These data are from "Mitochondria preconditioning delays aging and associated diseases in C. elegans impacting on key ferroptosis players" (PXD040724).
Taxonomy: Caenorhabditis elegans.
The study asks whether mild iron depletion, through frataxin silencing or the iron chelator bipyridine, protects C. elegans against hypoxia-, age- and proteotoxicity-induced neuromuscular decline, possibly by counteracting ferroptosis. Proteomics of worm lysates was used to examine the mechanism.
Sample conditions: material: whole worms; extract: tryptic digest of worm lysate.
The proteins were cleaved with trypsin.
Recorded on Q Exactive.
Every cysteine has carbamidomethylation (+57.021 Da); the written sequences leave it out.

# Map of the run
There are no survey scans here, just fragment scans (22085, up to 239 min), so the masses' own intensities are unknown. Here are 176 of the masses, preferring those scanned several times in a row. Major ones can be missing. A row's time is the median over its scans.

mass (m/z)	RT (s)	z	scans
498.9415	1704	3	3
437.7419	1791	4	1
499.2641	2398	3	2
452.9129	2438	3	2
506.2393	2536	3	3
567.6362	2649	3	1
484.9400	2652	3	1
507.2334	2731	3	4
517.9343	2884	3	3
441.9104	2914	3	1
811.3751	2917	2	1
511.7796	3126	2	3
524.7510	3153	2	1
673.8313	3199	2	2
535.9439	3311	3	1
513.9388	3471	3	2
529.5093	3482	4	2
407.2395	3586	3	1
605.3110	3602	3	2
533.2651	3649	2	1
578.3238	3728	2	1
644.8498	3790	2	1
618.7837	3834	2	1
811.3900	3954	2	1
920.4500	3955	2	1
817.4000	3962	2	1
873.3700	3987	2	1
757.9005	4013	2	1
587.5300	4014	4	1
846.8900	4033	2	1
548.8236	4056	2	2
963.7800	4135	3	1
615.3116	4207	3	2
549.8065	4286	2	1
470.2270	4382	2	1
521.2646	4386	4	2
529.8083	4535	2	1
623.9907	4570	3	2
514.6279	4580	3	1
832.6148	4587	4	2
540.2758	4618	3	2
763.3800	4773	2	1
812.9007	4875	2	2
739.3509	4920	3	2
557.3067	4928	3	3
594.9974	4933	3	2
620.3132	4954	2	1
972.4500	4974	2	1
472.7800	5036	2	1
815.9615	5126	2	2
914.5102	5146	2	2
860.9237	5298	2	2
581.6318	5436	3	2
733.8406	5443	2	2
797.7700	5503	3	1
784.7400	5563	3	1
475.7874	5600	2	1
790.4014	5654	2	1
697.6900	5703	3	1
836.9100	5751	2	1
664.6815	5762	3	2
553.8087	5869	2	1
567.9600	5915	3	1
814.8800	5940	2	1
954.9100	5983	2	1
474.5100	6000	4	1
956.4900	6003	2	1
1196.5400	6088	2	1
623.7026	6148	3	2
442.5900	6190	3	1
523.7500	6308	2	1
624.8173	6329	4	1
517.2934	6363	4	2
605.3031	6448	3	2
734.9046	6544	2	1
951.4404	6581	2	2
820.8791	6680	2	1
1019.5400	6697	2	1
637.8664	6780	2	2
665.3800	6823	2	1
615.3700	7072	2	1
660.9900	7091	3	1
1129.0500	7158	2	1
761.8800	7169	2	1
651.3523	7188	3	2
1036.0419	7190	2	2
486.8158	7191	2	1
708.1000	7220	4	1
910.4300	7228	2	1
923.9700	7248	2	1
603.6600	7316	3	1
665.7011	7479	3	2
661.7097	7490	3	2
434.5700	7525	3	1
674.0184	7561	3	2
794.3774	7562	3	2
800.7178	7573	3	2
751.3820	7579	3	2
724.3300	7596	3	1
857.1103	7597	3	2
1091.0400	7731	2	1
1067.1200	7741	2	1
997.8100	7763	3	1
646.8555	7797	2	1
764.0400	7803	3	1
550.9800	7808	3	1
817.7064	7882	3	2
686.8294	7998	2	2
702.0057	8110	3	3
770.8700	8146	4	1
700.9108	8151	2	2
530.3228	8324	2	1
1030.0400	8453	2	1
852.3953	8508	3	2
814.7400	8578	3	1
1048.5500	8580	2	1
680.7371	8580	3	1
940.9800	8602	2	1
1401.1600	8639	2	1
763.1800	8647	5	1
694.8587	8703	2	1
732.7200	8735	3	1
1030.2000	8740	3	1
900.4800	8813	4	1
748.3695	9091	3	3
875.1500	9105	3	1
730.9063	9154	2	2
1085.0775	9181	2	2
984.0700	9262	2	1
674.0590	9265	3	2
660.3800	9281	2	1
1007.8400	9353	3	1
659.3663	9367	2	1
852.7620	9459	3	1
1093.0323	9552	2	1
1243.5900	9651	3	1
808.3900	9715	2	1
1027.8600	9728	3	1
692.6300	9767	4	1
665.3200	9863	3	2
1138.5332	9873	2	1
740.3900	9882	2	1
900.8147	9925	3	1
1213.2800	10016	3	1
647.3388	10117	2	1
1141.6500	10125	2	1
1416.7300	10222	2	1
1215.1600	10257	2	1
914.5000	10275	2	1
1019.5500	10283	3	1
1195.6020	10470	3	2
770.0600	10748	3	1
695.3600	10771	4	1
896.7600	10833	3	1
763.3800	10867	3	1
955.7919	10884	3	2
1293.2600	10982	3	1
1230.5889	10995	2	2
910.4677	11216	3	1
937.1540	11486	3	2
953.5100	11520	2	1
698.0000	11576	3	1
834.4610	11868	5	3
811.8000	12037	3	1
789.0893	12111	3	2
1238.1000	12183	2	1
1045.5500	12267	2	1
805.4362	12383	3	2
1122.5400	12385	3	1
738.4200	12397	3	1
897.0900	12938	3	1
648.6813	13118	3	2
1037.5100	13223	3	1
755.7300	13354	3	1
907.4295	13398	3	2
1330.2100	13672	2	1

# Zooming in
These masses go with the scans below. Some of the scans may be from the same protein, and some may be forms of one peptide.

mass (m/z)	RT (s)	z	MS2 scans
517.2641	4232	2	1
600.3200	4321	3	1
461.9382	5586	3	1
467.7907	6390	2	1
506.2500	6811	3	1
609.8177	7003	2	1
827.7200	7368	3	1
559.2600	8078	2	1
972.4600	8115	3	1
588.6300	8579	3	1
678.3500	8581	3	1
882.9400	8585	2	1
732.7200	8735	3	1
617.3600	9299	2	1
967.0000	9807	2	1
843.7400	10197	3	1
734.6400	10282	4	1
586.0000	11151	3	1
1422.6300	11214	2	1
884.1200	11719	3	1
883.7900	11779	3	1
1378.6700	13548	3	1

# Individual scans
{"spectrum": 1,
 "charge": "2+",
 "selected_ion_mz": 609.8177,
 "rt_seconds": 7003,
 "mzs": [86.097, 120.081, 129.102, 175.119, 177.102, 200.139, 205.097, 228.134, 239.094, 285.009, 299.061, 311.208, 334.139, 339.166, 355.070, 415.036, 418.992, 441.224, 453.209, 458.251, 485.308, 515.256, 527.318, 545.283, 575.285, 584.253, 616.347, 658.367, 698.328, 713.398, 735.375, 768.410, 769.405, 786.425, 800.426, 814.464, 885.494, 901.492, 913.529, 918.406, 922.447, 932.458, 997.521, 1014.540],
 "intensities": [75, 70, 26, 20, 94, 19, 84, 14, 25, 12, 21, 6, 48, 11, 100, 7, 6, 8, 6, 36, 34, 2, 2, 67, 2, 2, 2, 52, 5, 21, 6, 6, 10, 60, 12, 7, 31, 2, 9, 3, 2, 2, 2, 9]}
Peaks accounted for:
| m/z | ion |
|---|---|
| 175.119 | y1 |
| 458.251 | y3 |
| 545.283 | y4 |
| 658.367 | y5 |
| 786.425 | y6 |
| 885.494 | y7 |
| 1014.540 | y8 |
| 205.097 | b2 |
| 334.139 | b3 |
| 441.224 | y3-NH3 |
| 768.410 | y6-H2O |
| 769.405 | y6-NH3 |
| 177.102 | a2 |
| 200.139 | int(VQ-CO) |
| 228.134 | int(VQ) |
| 86.097 | Imm-L/I |
| 120.081 | Imm-F |
Putative peptide: GFEVQLSPWR
Estimated confidence: near certain, 99%
Protein: Probable glutamine--tRNA ligase (qars-1, O62431)

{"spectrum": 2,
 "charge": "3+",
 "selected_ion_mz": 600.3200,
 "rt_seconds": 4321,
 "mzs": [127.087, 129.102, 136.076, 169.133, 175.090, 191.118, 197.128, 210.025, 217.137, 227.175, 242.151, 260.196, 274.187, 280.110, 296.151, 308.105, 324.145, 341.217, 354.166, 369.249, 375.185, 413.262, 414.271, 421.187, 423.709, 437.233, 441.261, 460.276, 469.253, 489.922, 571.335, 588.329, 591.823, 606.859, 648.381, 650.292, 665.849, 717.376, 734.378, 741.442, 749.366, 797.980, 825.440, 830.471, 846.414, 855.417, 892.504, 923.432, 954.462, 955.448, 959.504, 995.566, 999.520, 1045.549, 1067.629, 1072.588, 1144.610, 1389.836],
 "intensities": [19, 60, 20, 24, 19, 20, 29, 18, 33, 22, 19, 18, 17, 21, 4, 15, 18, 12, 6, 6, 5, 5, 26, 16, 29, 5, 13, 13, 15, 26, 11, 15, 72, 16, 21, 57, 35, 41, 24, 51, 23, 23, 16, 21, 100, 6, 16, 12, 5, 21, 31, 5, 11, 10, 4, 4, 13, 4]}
Peaks accounted for:
| m/z | ion |
|---|---|
| 274.187 | y2 |
| 650.292 | y5 |
| 749.366 | y6 |
| 375.185 | y6²⁺ |
| 846.414 | y7 |
| 423.709 | y7²⁺ |
| 1045.549 | y9 |
| 1144.610 | y10 |
| 665.849 | y11²⁺ |
| 734.378 | y12²⁺ |
| 489.922 | y12³⁺ |
| 469.253 | b4 |
| 825.440 | b7 |
| 191.118 | a2 |
| 441.261 | a4 |
Putative peptide: AFIHWVAKPVSCEVR
Estimated confidence: near certain, 99%
Protein: Probable glutamine--tRNA ligase (qars-1, O62431)

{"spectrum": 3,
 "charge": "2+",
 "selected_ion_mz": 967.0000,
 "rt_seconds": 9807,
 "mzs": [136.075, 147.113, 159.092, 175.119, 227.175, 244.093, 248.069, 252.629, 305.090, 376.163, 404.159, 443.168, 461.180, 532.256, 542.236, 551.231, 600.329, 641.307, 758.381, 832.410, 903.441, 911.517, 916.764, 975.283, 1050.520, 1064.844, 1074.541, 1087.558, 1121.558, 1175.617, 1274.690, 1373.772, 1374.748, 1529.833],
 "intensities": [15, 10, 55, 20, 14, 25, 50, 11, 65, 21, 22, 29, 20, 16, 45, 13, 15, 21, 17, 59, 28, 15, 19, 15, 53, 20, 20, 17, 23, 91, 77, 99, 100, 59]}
Peaks accounted for:
| m/z | ion |
|---|---|
| 147.113 | y1 |
| 1175.617 | y11 |
| 1274.690 | y12 |
| 1373.772 | y13 |
| 1529.833 | y15 |
| 248.069 | b2 |
| 305.090 | b3 |
| 404.159 | b4 |
| 461.180 | b5 |
| 758.381 | b8 |
| 1087.558 | b11 |
| 600.329 | y6-H2O |
| 443.168 | b5-H2O |
| 542.236 | b6-H2O |
| 641.307 | b7-H2O |
| 376.163 | a4 |
Putative peptide: SCGVGVVVTIDDIEAAVTK
Estimated confidence: near certain, 99%
Protein: Probable glutamine--tRNA ligase (qars-1, O62431)

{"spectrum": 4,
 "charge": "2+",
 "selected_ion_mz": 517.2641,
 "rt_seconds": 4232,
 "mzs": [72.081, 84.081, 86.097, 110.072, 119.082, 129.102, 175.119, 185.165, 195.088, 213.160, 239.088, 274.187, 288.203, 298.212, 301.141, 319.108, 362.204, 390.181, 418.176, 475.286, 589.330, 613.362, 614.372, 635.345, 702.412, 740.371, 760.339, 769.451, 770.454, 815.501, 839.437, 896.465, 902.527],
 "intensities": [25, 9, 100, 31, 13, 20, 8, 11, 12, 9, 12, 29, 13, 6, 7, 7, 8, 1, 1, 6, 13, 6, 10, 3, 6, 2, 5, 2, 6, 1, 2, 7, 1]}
Peaks accounted for:
| m/z | ion |
|---|---|
| 175.119 | y1 |
| 274.187 | y2 |
| 740.371 | y6 |
| 839.437 | y7 |
| 896.465 | y8 |
| 195.088 | b2 |
| 760.339 | b7 |
| 72.081 | Imm-V |
| 110.072 | Imm-H |
Putative peptide: HGVGFFDVR
Estimated confidence: near certain, 99%
Protein: Acireductone dioxygenase (CELE_F42F12.4, Q20340)
Another precursor seems to contribute: TCGVPLDIR [z=2] - y2 288.203, b3 319.108, b4 418.176, y5 613.362, y7 769.451

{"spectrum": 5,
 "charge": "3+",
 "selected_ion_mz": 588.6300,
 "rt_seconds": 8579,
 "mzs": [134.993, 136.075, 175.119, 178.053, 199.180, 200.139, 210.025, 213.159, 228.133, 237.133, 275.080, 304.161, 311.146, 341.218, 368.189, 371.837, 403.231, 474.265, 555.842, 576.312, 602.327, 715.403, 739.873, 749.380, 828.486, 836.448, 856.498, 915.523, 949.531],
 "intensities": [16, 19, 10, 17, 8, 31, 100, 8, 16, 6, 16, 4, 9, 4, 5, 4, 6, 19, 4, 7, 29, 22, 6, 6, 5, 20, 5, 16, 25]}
Peaks accounted for:
| m/z | ion |
|---|---|
| 175.119 | y1 |
| 304.161 | y2 |
| 403.231 | y3 |
| 474.265 | y4 |
| 602.327 | y5 |
| 715.403 | y6 |
| 828.486 | y7 |
| 915.523 | y8 |
| 275.080 | b3 |
Putative peptide: GGCIEFGQSLLQAVER
Estimated confidence: near certain, 99%
Protein: GRAM domain-containing protein (wbp-2, Q18966)

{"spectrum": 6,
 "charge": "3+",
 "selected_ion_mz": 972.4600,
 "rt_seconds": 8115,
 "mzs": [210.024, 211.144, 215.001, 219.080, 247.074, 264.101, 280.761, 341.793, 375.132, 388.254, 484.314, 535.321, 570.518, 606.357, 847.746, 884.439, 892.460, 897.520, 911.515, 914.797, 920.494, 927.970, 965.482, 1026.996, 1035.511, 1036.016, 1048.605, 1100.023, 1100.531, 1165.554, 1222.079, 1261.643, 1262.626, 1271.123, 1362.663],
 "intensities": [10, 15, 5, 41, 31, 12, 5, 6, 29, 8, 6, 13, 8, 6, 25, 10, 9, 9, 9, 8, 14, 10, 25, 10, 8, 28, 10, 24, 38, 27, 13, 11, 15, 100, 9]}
Peaks accounted for:
| m/z | ion |
|---|---|
| 388.254 | y4 |
| 535.321 | y5 |
| 606.357 | y6 |
| 1048.605 | y10 |
| 1035.511 | y19²⁺ |
| 1100.023 | y20²⁺ |
| 1165.554 | y21²⁺ |
| 1222.079 | y22²⁺ |
| 247.074 | b2 |
| 375.132 | b3 |
| 1026.996 | y19-NH3²⁺ |
| 219.080 | a2 |
| 1036.016 | y19²⁺ iso1 |
| 1100.531 | y20²⁺ iso1 |
Putative peptide: DMQPLMEESANNFTEEKVNTAFGAIK selected as M+1
Estimated confidence: very likely, 85%
Protein: Protein NDRG3 (ndrr-1, Q9U283)

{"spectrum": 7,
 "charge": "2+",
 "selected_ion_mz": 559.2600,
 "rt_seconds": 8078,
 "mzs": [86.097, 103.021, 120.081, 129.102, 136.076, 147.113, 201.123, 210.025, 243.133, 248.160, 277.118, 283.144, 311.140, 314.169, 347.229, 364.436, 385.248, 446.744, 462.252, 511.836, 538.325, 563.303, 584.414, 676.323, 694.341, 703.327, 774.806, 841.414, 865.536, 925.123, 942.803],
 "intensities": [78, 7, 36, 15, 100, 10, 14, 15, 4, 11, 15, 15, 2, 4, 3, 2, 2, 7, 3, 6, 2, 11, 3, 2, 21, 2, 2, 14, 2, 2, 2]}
Peaks accounted for:
| m/z | ion |
|---|---|
| 147.113 | y1 |
| 248.160 | y2 |
| 347.229 | y3 |
| 462.252 | y4 |
| 563.303 | y5 |
| 694.341 | y6 |
| 841.414 | y7 |
| 277.118 | b2 |
| 129.102 | y1-H2O |
| 201.123 | int(VT) |
| 283.144 | int(YF-CO) |
| 311.140 | int(YF) |
| 120.081 | Imm-F |
| 136.076 | Imm-Y |
Putative peptide: [Acetyl]-AYFMTDVTK
Estimated confidence: very likely, 90%
Protein: Acireductone dioxygenase (CELE_F42F12.4, Q20340)

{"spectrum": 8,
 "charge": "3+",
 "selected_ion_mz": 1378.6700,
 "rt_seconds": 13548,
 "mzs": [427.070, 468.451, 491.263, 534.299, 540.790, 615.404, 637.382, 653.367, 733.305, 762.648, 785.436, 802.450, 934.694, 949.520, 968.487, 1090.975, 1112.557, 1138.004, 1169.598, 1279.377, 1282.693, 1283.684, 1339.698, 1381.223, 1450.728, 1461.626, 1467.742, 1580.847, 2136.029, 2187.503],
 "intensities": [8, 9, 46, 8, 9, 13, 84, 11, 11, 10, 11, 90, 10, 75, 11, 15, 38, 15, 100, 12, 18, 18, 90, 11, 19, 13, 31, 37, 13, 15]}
Peaks accounted for:
| m/z | ion |
|---|---|
| 491.263 | y4 |
| 802.450 | y7 |
| 949.520 | y8 |
| 1169.598 | y10 |
| 1282.693 | y11 |
| 1339.698 | y12 |
| 1467.742 | y13 |
| 1580.847 | y14 |
| 733.305 | b7 |
| 785.436 | y7-NH3 |
| 1450.728 | y13-NH3 |
| 1138.004 | b21-H2O²⁺ |
Putative peptide: ISDSCGLVLDDRPDAVTESMMLFLQGLGYFPTLNVMK selected as M+1
Estimated confidence: very likely, 90%
Protein: Protein NDRG3 (ndrr-1, Q9U283)

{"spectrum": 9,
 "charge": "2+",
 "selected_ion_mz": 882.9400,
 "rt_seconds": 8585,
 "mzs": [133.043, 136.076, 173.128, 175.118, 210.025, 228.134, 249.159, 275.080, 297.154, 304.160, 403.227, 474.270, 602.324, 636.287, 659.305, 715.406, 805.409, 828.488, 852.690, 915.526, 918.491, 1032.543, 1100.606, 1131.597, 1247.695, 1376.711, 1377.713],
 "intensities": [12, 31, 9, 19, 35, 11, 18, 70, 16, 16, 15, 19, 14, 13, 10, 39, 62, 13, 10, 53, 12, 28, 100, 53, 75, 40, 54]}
Peaks accounted for:
| m/z | ion |
|---|---|
| 175.118 | y1 |
| 304.160 | y2 |
| 403.227 | y3 |
| 474.270 | y4 |
| 602.324 | y5 |
| 715.406 | y6 |
| 828.488 | y7 |
| 915.526 | y8 |
| 1100.606 | y10 |
| 1376.711 | y12 |
| 275.080 | b3 |
| 133.043 | Imm-C(cam) |
| 1377.713 | y12 iso1 |
Putative peptide: GGCIEFGQSLLQAVER selected as M+1
Estimated confidence: near certain, 99%
Protein: GRAM domain-containing protein (wbp-2, Q18966)

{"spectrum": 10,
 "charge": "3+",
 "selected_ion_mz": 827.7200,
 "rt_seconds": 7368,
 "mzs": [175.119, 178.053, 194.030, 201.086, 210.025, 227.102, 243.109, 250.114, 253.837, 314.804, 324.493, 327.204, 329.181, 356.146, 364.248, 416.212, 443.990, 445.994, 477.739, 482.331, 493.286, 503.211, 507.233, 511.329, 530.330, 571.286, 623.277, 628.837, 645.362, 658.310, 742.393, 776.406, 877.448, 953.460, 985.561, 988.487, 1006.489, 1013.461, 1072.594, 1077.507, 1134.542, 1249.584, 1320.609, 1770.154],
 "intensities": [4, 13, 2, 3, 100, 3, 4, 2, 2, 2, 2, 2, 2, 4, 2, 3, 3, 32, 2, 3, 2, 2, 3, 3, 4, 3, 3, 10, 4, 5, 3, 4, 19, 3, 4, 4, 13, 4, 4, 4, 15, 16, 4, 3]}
Peaks accounted for:
| m/z | ion |
|---|---|
| 175.119 | y1 |
| 530.330 | y4 |
| 645.362 | y5 |
| 776.406 | y6 |
| 877.448 | y7 |
| 1006.489 | y8 |
| 1077.507 | y9 |
| 1134.542 | y10 |
| 1249.584 | y11 |
| 1320.609 | y12 |
| 243.109 | b2 |
| 571.286 | b5 |
| 658.310 | b6 |
| 1013.461 | b9 |
| 507.233 | b9²⁺ |
| 988.487 | y8-H2O |
| 329.181 | int(KEA) |
| 356.146 | int(PEE) |
| 416.212 | int(KEAS) |
| 503.211 | int(PEEF) |
Putative peptide: NQKEASPEEFADGAETMDELLR selected as M+1
Estimated confidence: near certain, 99%
Protein: Probable glutamine--tRNA ligase (qars-1, O62431)

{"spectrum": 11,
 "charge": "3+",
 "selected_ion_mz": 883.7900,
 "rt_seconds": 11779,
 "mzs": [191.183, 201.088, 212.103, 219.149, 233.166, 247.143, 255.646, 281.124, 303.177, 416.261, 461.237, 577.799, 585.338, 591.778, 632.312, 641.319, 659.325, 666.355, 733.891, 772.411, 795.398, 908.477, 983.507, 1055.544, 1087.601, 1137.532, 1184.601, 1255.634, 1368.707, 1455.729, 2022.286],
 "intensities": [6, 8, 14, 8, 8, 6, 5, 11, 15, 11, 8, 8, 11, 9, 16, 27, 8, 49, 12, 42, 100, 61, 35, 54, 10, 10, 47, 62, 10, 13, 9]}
Peaks accounted for:
| m/z | ion |
|---|---|
| 303.177 | y2 |
| 416.261 | y3 |
| 666.355 | y5 |
| 795.398 | y6 |
| 908.477 | y7 |
| 1055.544 | y8 |
| 1184.601 | y9 |
| 1255.634 | y10 |
| 1368.707 | y11 |
| 1455.729 | y12 |
| 247.143 | b2 |
| 659.325 | b5 |
| 772.411 | b6 |
| 983.507 | b8 |
| 641.319 | b11²⁺ |
| 632.312 | b11-H2O²⁺ |
| 219.149 | a2 |
| 201.088 | int(AE) |
| 212.103 | int(PN) |
| 461.237 | int(LAEF) |
Putative peptide: VFFQHLPNPNSLAEFIESYIQR
Estimated confidence: near certain, 99%
Protein: Protein NDRG3 (ndrr-1, Q9U283)

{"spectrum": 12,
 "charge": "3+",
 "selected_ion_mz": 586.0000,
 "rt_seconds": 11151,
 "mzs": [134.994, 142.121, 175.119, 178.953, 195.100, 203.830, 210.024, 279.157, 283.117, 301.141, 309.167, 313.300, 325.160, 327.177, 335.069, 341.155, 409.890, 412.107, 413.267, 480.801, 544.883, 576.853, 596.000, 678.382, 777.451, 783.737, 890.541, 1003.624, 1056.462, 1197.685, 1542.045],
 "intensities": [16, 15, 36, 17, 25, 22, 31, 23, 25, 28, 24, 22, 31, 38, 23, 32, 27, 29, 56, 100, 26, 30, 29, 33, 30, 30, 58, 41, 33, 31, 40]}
Peaks accounted for:
| m/z | ion |
|---|---|
| 175.119 | y1 |
| 678.382 | y5 |
| 777.451 | y6 |
| 890.541 | y7 |
| 1003.624 | y8 |
Putative peptide: ITNEFFLLVKDFLR selected as M+1
Estimated confidence: very likely, 85%
Also possible: ITN[Deamidated]EFFLLVKDFLR, long shot, 5%
Protein: Cysteine--tRNA ligase, cytoplasmic (cars-1, O76618)

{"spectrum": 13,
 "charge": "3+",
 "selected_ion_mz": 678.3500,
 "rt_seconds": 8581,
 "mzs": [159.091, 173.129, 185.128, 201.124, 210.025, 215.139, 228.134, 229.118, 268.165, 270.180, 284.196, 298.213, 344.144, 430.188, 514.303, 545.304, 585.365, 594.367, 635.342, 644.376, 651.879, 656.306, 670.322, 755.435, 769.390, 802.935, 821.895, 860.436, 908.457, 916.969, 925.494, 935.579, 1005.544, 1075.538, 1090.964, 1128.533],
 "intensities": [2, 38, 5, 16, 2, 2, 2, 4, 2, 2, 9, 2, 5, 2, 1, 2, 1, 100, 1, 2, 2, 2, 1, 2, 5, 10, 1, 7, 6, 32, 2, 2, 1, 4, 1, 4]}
Peaks accounted for:
| m/z | ion |
|---|---|
| 594.367 | y10²⁺ |
| 651.879 | y11²⁺ |
| 916.969 | y15²⁺ |
| 201.124 | b2 |
| 585.365 | y10-H2O²⁺ |
| 908.457 | y15-NH3²⁺ |
| 173.129 | a2 |
| 185.128 | int(AL) |
| 215.139 | int(TL) |
| 159.091 | Imm-W |
Putative peptide: TVNDWDDPRLFTLTALR
Estimated confidence: very likely, 90%
Protein: Probable glutamine--tRNA ligase (qars-1, O62431)

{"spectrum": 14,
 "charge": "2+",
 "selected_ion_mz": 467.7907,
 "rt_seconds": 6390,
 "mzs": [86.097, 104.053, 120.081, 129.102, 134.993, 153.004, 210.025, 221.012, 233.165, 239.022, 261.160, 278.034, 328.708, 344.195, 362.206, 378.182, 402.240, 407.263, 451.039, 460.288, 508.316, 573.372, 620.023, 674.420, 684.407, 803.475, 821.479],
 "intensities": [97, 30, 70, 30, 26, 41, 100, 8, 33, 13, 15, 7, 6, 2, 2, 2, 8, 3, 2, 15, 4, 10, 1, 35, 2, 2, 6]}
Peaks accounted for:
| m/z | ion |
|---|---|
| 460.288 | y4 |
| 573.372 | y5 |
| 674.420 | y6 |
| 261.160 | b2 |
| 362.206 | b3 |
| 328.708 | y6-H2O²⁺ |
| 803.475 | y7-H2O |
| 402.240 | y7-H2O²⁺ |
| 344.195 | b3-H2O |
| 233.165 | a2 |
| 86.097 | Imm-L/I |
| 120.081 | Imm-F |
Putative peptide: LFTLTALR
Estimated confidence: near certain, 99%
Protein: Probable glutamine--tRNA ligase (qars-1, O62431)

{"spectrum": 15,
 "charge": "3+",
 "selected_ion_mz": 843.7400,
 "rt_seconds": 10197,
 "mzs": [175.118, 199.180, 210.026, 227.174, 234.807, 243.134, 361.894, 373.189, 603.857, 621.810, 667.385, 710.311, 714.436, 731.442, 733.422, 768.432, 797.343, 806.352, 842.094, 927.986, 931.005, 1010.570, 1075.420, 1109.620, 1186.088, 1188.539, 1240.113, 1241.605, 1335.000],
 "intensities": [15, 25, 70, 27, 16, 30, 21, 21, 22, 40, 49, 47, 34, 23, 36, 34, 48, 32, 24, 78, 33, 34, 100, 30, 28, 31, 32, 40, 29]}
Peaks accounted for:
| m/z | ion |
|---|---|
| 175.118 | y1 |
| 710.311 | y6 |
| 797.343 | y7 |
| 1075.420 | y9 |
| 227.174 | b2 |
| 1241.605 | b10 |
| 199.180 | a2 |
Putative peptide: LLFLMHNWADVLDYSSSTMER selected as M+1
Estimated confidence: very likely, 90%
Protein: Cysteine--tRNA ligase, cytoplasmic (cars-1, O76618)

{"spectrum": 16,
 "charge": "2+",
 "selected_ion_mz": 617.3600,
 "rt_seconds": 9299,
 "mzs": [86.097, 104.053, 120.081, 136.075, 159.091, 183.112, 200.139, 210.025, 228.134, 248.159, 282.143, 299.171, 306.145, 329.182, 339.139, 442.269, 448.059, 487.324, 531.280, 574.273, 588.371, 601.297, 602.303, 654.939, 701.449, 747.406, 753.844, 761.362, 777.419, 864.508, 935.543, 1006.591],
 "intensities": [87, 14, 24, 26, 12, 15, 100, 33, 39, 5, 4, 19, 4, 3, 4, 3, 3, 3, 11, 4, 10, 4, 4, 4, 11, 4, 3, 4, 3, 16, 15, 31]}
Peaks accounted for:
| m/z | ion |
|---|---|
| 487.324 | y4 |
| 588.371 | y5 |
| 701.449 | y6 |
| 864.508 | y7 |
| 935.543 | y8 |
| 1006.591 | y9 |
| 228.134 | b2 |
| 299.171 | b3 |
| 747.406 | b7 |
| 282.143 | b3-NH3 |
| 200.139 | a2 |
| 306.145 | int(AAY) |
| 329.182 | int(ITN) |
| 442.269 | int(ITNL) |
| 86.097 | Imm-L/I |
| 136.075 | Imm-Y |
Putative peptide: NIAAYITNLLK
Estimated confidence: near certain, 99%
Protein: Cysteine--tRNA ligase, cytoplasmic (cars-1, O76618)

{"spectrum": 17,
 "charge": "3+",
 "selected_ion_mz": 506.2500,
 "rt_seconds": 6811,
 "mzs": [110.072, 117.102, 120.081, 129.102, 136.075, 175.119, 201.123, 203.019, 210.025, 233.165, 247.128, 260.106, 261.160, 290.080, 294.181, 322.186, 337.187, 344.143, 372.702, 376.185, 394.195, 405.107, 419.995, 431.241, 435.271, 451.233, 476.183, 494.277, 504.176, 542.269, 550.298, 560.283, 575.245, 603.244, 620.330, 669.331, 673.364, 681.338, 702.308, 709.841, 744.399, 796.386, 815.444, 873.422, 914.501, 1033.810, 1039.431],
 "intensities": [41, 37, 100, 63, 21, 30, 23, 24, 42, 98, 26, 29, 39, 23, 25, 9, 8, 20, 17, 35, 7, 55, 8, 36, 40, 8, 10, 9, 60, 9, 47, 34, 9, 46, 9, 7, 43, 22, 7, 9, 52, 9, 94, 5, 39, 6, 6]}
Peaks accounted for:
| m/z | ion |
|---|---|
| 294.181 | y2 |
| 431.241 | y3 |
| 560.283 | y4 |
| 673.364 | y5 |
| 337.187 | y5²⁺ |
| 744.399 | y6 |
| 372.702 | y6²⁺ |
| 815.444 | y7 |
| 914.501 | y8 |
| 260.106 | b2 |
| 504.176 | b4 |
| 603.244 | b5 |
| 702.308 | b6 |
| 129.102 | y1-H2O |
| 542.269 | y4-H2O |
| 620.330 | y11-H2O²⁺ |
| 476.183 | a4 |
| 575.245 | a5 |
| 290.080 | int(CE) |
| 344.143 | int(EDV) |
| 405.107 | int(CED) |
| 110.072 | Imm-H |
| 120.081 | Imm-F |
Putative peptide: VCEDVVAALEHFK
Estimated confidence: very likely, 90%
Protein: Cysteine--tRNA ligase, cytoplasmic (cars-1, O76618)

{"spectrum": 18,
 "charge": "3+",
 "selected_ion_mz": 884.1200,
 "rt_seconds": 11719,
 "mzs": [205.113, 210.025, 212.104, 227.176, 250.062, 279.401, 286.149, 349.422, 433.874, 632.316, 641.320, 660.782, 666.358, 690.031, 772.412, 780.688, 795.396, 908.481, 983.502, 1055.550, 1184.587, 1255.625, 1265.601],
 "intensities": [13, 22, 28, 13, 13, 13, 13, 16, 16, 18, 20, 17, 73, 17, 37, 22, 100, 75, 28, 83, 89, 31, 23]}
Peaks accounted for:
| m/z | ion |
|---|---|
| 666.358 | y5 |
| 795.396 | y6 |
| 908.481 | y7 |
| 1055.550 | y8 |
| 1184.587 | y9 |
| 1255.625 | y10 |
| 772.412 | b6 |
| 983.502 | b8 |
| 641.320 | b11²⁺ |
| 286.149 | y2-NH3 |
| 632.316 | b11-H2O²⁺ |
| 212.104 | int(PN) |
Putative peptide: VFFQHLPNPNSLAEFIESYIQR selected as M+1
Estimated confidence: very likely, 85%
Protein: Protein NDRG3 (ndrr-1, Q9U283)

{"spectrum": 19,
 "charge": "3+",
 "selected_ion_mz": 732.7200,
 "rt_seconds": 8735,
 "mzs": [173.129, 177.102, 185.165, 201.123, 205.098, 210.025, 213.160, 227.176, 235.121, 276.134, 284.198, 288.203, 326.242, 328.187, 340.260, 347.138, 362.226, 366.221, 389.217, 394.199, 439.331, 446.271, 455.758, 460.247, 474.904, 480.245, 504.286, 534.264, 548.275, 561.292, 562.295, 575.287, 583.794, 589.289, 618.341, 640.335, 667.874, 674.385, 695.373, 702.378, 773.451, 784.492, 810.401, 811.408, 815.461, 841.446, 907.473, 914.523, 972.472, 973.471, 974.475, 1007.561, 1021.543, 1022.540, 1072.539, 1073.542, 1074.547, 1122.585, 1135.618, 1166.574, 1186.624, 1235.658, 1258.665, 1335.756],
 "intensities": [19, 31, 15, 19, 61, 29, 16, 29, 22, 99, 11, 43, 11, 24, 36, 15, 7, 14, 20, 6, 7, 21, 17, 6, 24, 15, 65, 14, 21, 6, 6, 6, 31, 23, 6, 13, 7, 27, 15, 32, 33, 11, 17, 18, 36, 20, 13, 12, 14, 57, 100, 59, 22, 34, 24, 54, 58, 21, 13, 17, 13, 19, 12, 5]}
Peaks accounted for:
| m/z | ion |
|---|---|
| 446.271 | y4 |
| 561.292 | y5 |
| 674.385 | y6 |
| 773.451 | y7 |
| 455.758 | y8²⁺ |
| 1007.561 | y9 |
| 504.286 | y9²⁺ |
| 1122.585 | y10 |
| 1235.658 | y11 |
| 618.341 | y11²⁺ |
| 667.874 | y12²⁺ |
| 284.198 | b3 |
Putative peptide: LGLTMSQMVIDPHVLDATVR
Estimated confidence: near certain, 99%
Protein: Probable glutamine--tRNA ligase (qars-1, O62431)

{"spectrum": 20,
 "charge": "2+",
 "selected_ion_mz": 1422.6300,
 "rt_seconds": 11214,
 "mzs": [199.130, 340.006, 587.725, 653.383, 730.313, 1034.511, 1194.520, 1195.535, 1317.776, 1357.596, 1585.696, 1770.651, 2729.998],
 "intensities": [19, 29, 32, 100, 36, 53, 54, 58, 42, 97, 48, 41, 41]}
Peaks accounted for:
| m/z | ion |
|---|---|
| 1034.511 | y8 |
| 1194.520 | y9 |
| 1357.596 | y10 |
| 1585.696 | y12 |
Putative peptide: SSYYWLCNALDIYCPVQWEYGR selected as M+1
Estimated confidence: toss-up, 40%
Also possible: SSYYWLCN[Deamidated]ALDIYCPVQWEYGR, long shot, 20%
Protein: Probable glutamine--tRNA ligase (qars-1, O62431), if the peptide is right

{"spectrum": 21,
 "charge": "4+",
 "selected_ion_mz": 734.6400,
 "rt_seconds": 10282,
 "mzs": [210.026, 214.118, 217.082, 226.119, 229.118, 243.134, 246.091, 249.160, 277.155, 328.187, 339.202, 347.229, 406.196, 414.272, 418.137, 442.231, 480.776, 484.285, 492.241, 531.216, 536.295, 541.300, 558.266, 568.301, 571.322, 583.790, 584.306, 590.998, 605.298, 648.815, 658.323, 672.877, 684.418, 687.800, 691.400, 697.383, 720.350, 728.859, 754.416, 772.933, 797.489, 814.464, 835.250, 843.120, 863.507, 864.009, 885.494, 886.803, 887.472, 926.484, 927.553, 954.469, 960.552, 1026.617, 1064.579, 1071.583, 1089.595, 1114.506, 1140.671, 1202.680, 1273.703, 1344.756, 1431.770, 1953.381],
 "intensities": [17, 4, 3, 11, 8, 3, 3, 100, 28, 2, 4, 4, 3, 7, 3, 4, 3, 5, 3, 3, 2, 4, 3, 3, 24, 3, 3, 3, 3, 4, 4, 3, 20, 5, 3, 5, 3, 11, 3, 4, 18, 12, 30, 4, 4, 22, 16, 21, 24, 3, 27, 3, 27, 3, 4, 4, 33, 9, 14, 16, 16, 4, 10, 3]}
Peaks accounted for:
| m/z | ion |
|---|---|
| 347.229 | y3 |
| 484.285 | y4 |
| 571.322 | y5 |
| 797.489 | y7 |
| 960.552 | y8 |
| 480.776 | y8²⁺ |
| 1089.595 | y9 |
| 1202.680 | y10 |
| 1273.703 | y11 |
| 1344.756 | y12 |
| 672.877 | y12²⁺ |
| 1431.770 | y13 |
| 772.933 | y14²⁺ |
| 885.494 | y16²⁺ |
| 1064.579 | y19²⁺ |
| 843.120 | y23³⁺ |
| 886.803 | y24³⁺ |
| 277.155 | b2 |
| 1071.583 | y9-H2O |
| 536.295 | y9-H2O²⁺ |
| 249.160 | a2 |
| 226.119 | int(PQ) |
| 243.134 | int(IE) |
| 246.091 | int(MN) |
| 339.202 | int(PQL) |
| 406.196 | int(IEY) |
| 418.137 | int(MNDG) |
Putative peptide: YIMNDGIKTEPQLSAAIEYLLSHTVK selected as M+1
Estimated confidence: very likely, 90%
Also possible: YIMN[Deamidated]DGIKTEPQLSAAIEYLLSHTVK, long shot, 10%
Protein: Probable glutamine--tRNA ligase (qars-1, O62431)

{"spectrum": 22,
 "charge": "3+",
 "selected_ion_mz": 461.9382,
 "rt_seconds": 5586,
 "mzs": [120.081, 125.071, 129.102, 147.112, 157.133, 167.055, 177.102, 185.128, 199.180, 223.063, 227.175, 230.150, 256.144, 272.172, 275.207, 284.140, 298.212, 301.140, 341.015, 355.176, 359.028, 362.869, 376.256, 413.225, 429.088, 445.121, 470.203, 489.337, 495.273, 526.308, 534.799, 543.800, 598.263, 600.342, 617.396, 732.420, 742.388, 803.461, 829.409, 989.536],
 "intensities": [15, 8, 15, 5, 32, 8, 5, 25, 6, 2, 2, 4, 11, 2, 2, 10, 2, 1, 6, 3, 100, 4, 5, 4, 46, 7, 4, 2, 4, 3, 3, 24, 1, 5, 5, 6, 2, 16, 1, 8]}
Peaks accounted for:
| m/z | ion |
|---|---|
| 147.112 | y1 |
| 275.207 | y2 |
| 376.256 | y3 |
| 489.337 | y4 |
| 617.396 | y6 |
| 732.420 | y7 |
| 803.461 | y8 |
| 989.536 | y9 |
| 495.273 | y9²⁺ |
| 543.800 | y10²⁺ |
| 362.869 | y10³⁺ |
| 600.342 | y11²⁺ |
| 185.128 | b2 |
| 298.212 | b3 |
| 129.102 | y1-H2O |
| 534.799 | y10-H2O²⁺ |
| 157.133 | a2 |
| 355.176 | int(PWA) |
| 470.203 | int(PWAD) |
| 598.263 | int(PWADGA) |
Putative peptide: ALLPWADGAITKK
Estimated confidence: near certain, 99%
Protein: Probable glutamine--tRNA ligase (qars-1, O62431)

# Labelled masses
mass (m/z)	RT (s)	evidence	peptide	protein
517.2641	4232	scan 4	HGVGFFDVR	Acireductone dioxygenase (Q20340)
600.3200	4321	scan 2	AFIHWVAKPVSCEVR	qars-1
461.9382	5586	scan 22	ALLPWADGAITKK	qars-1
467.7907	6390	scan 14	LFTLTALR	qars-1
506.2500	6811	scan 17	VCEDVVAALEHFK	cars-1
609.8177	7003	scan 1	GFEVQLSPWR	qars-1
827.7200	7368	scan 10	NQKEASPEEFADGAETMDELLR selected as M+1	qars-1
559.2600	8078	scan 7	[Acetyl]-AYFMTDVTK	Acireductone dioxygenase (Q20340)
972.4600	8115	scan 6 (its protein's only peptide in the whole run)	DMQPLMEESANNFTEEKVNTAFGAIK selected as M+1	ndrr-1 (rests on one peptide)
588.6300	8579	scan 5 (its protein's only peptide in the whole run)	GGCIEFGQSLLQAVER	wbp-2 (rests on one peptide)
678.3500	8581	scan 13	TVNDWDDPRLFTLTALR	qars-1
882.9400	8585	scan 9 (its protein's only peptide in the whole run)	GGCIEFGQSLLQAVER selected as M+1	wbp-2 (rests on one peptide)
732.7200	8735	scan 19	LGLTMSQMVIDPHVLDATVR	qars-1
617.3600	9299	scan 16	NIAAYITNLLK	cars-1
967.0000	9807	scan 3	SCGVGVVVTIDDIEAAVTK	qars-1
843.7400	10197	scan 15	LLFLMHNWADVLDYSSSTMER selected as M+1	cars-1
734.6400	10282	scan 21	YIMNDGIKTEPQLSAAIEYLLSHTVK selected as M+1	qars-1
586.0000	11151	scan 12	ITNEFFLLVKDFLR selected as M+1	cars-1
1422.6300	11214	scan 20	SSYYWLCNALDIYCPVQWEYGR selected as M+1 (only a guess)	qars-1, if the peptide is right
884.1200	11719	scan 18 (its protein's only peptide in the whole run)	VFFQHLPNPNSLAEFIESYIQR selected as M+1	ndrr-1 (rests on one peptide)
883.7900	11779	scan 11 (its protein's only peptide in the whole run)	VFFQHLPNPNSLAEFIESYIQR	ndrr-1 (rests on one peptide)
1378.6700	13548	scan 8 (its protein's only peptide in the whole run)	ISDSCGLVLDDRPDAVTESMMLFLQGLGYFPTLNVMK selected as M+1	ndrr-1 (rests on one peptide)

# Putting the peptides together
- Scans 1, 2, 3, 10, 13, 14, 19, 21 and 22: 9 peptides of Probable glutamine--tRNA ligase (qars-1, O62431). These scans cover residues 72-97, 107-125, 152-164, 211-232, 373-382, 513-529, 545-564 and 685-699 of its 786 residues. Scan 20 may belong here too.
- Scans 4 and 7: 2 peptides of Acireductone dioxygenase (CELE_F42F12.4, Q20340). These scans cover residues 2-10 and 99-107 of its 178 residues.
- Scans 6, 8, 11 and 18: 3 peptides of Protein NDRG3 (ndrr-1, Q9U283). These scans cover residues 12-37, 213-234 and 284-320 of its 343 residues.
- Scans 12, 15, 16 and 17: 4 peptides of Cysteine--tRNA ligase, cytoplasmic (cars-1, O76618). These scans cover residues 282-294, 593-613, 620-633 and 710-720 of its 909 residues.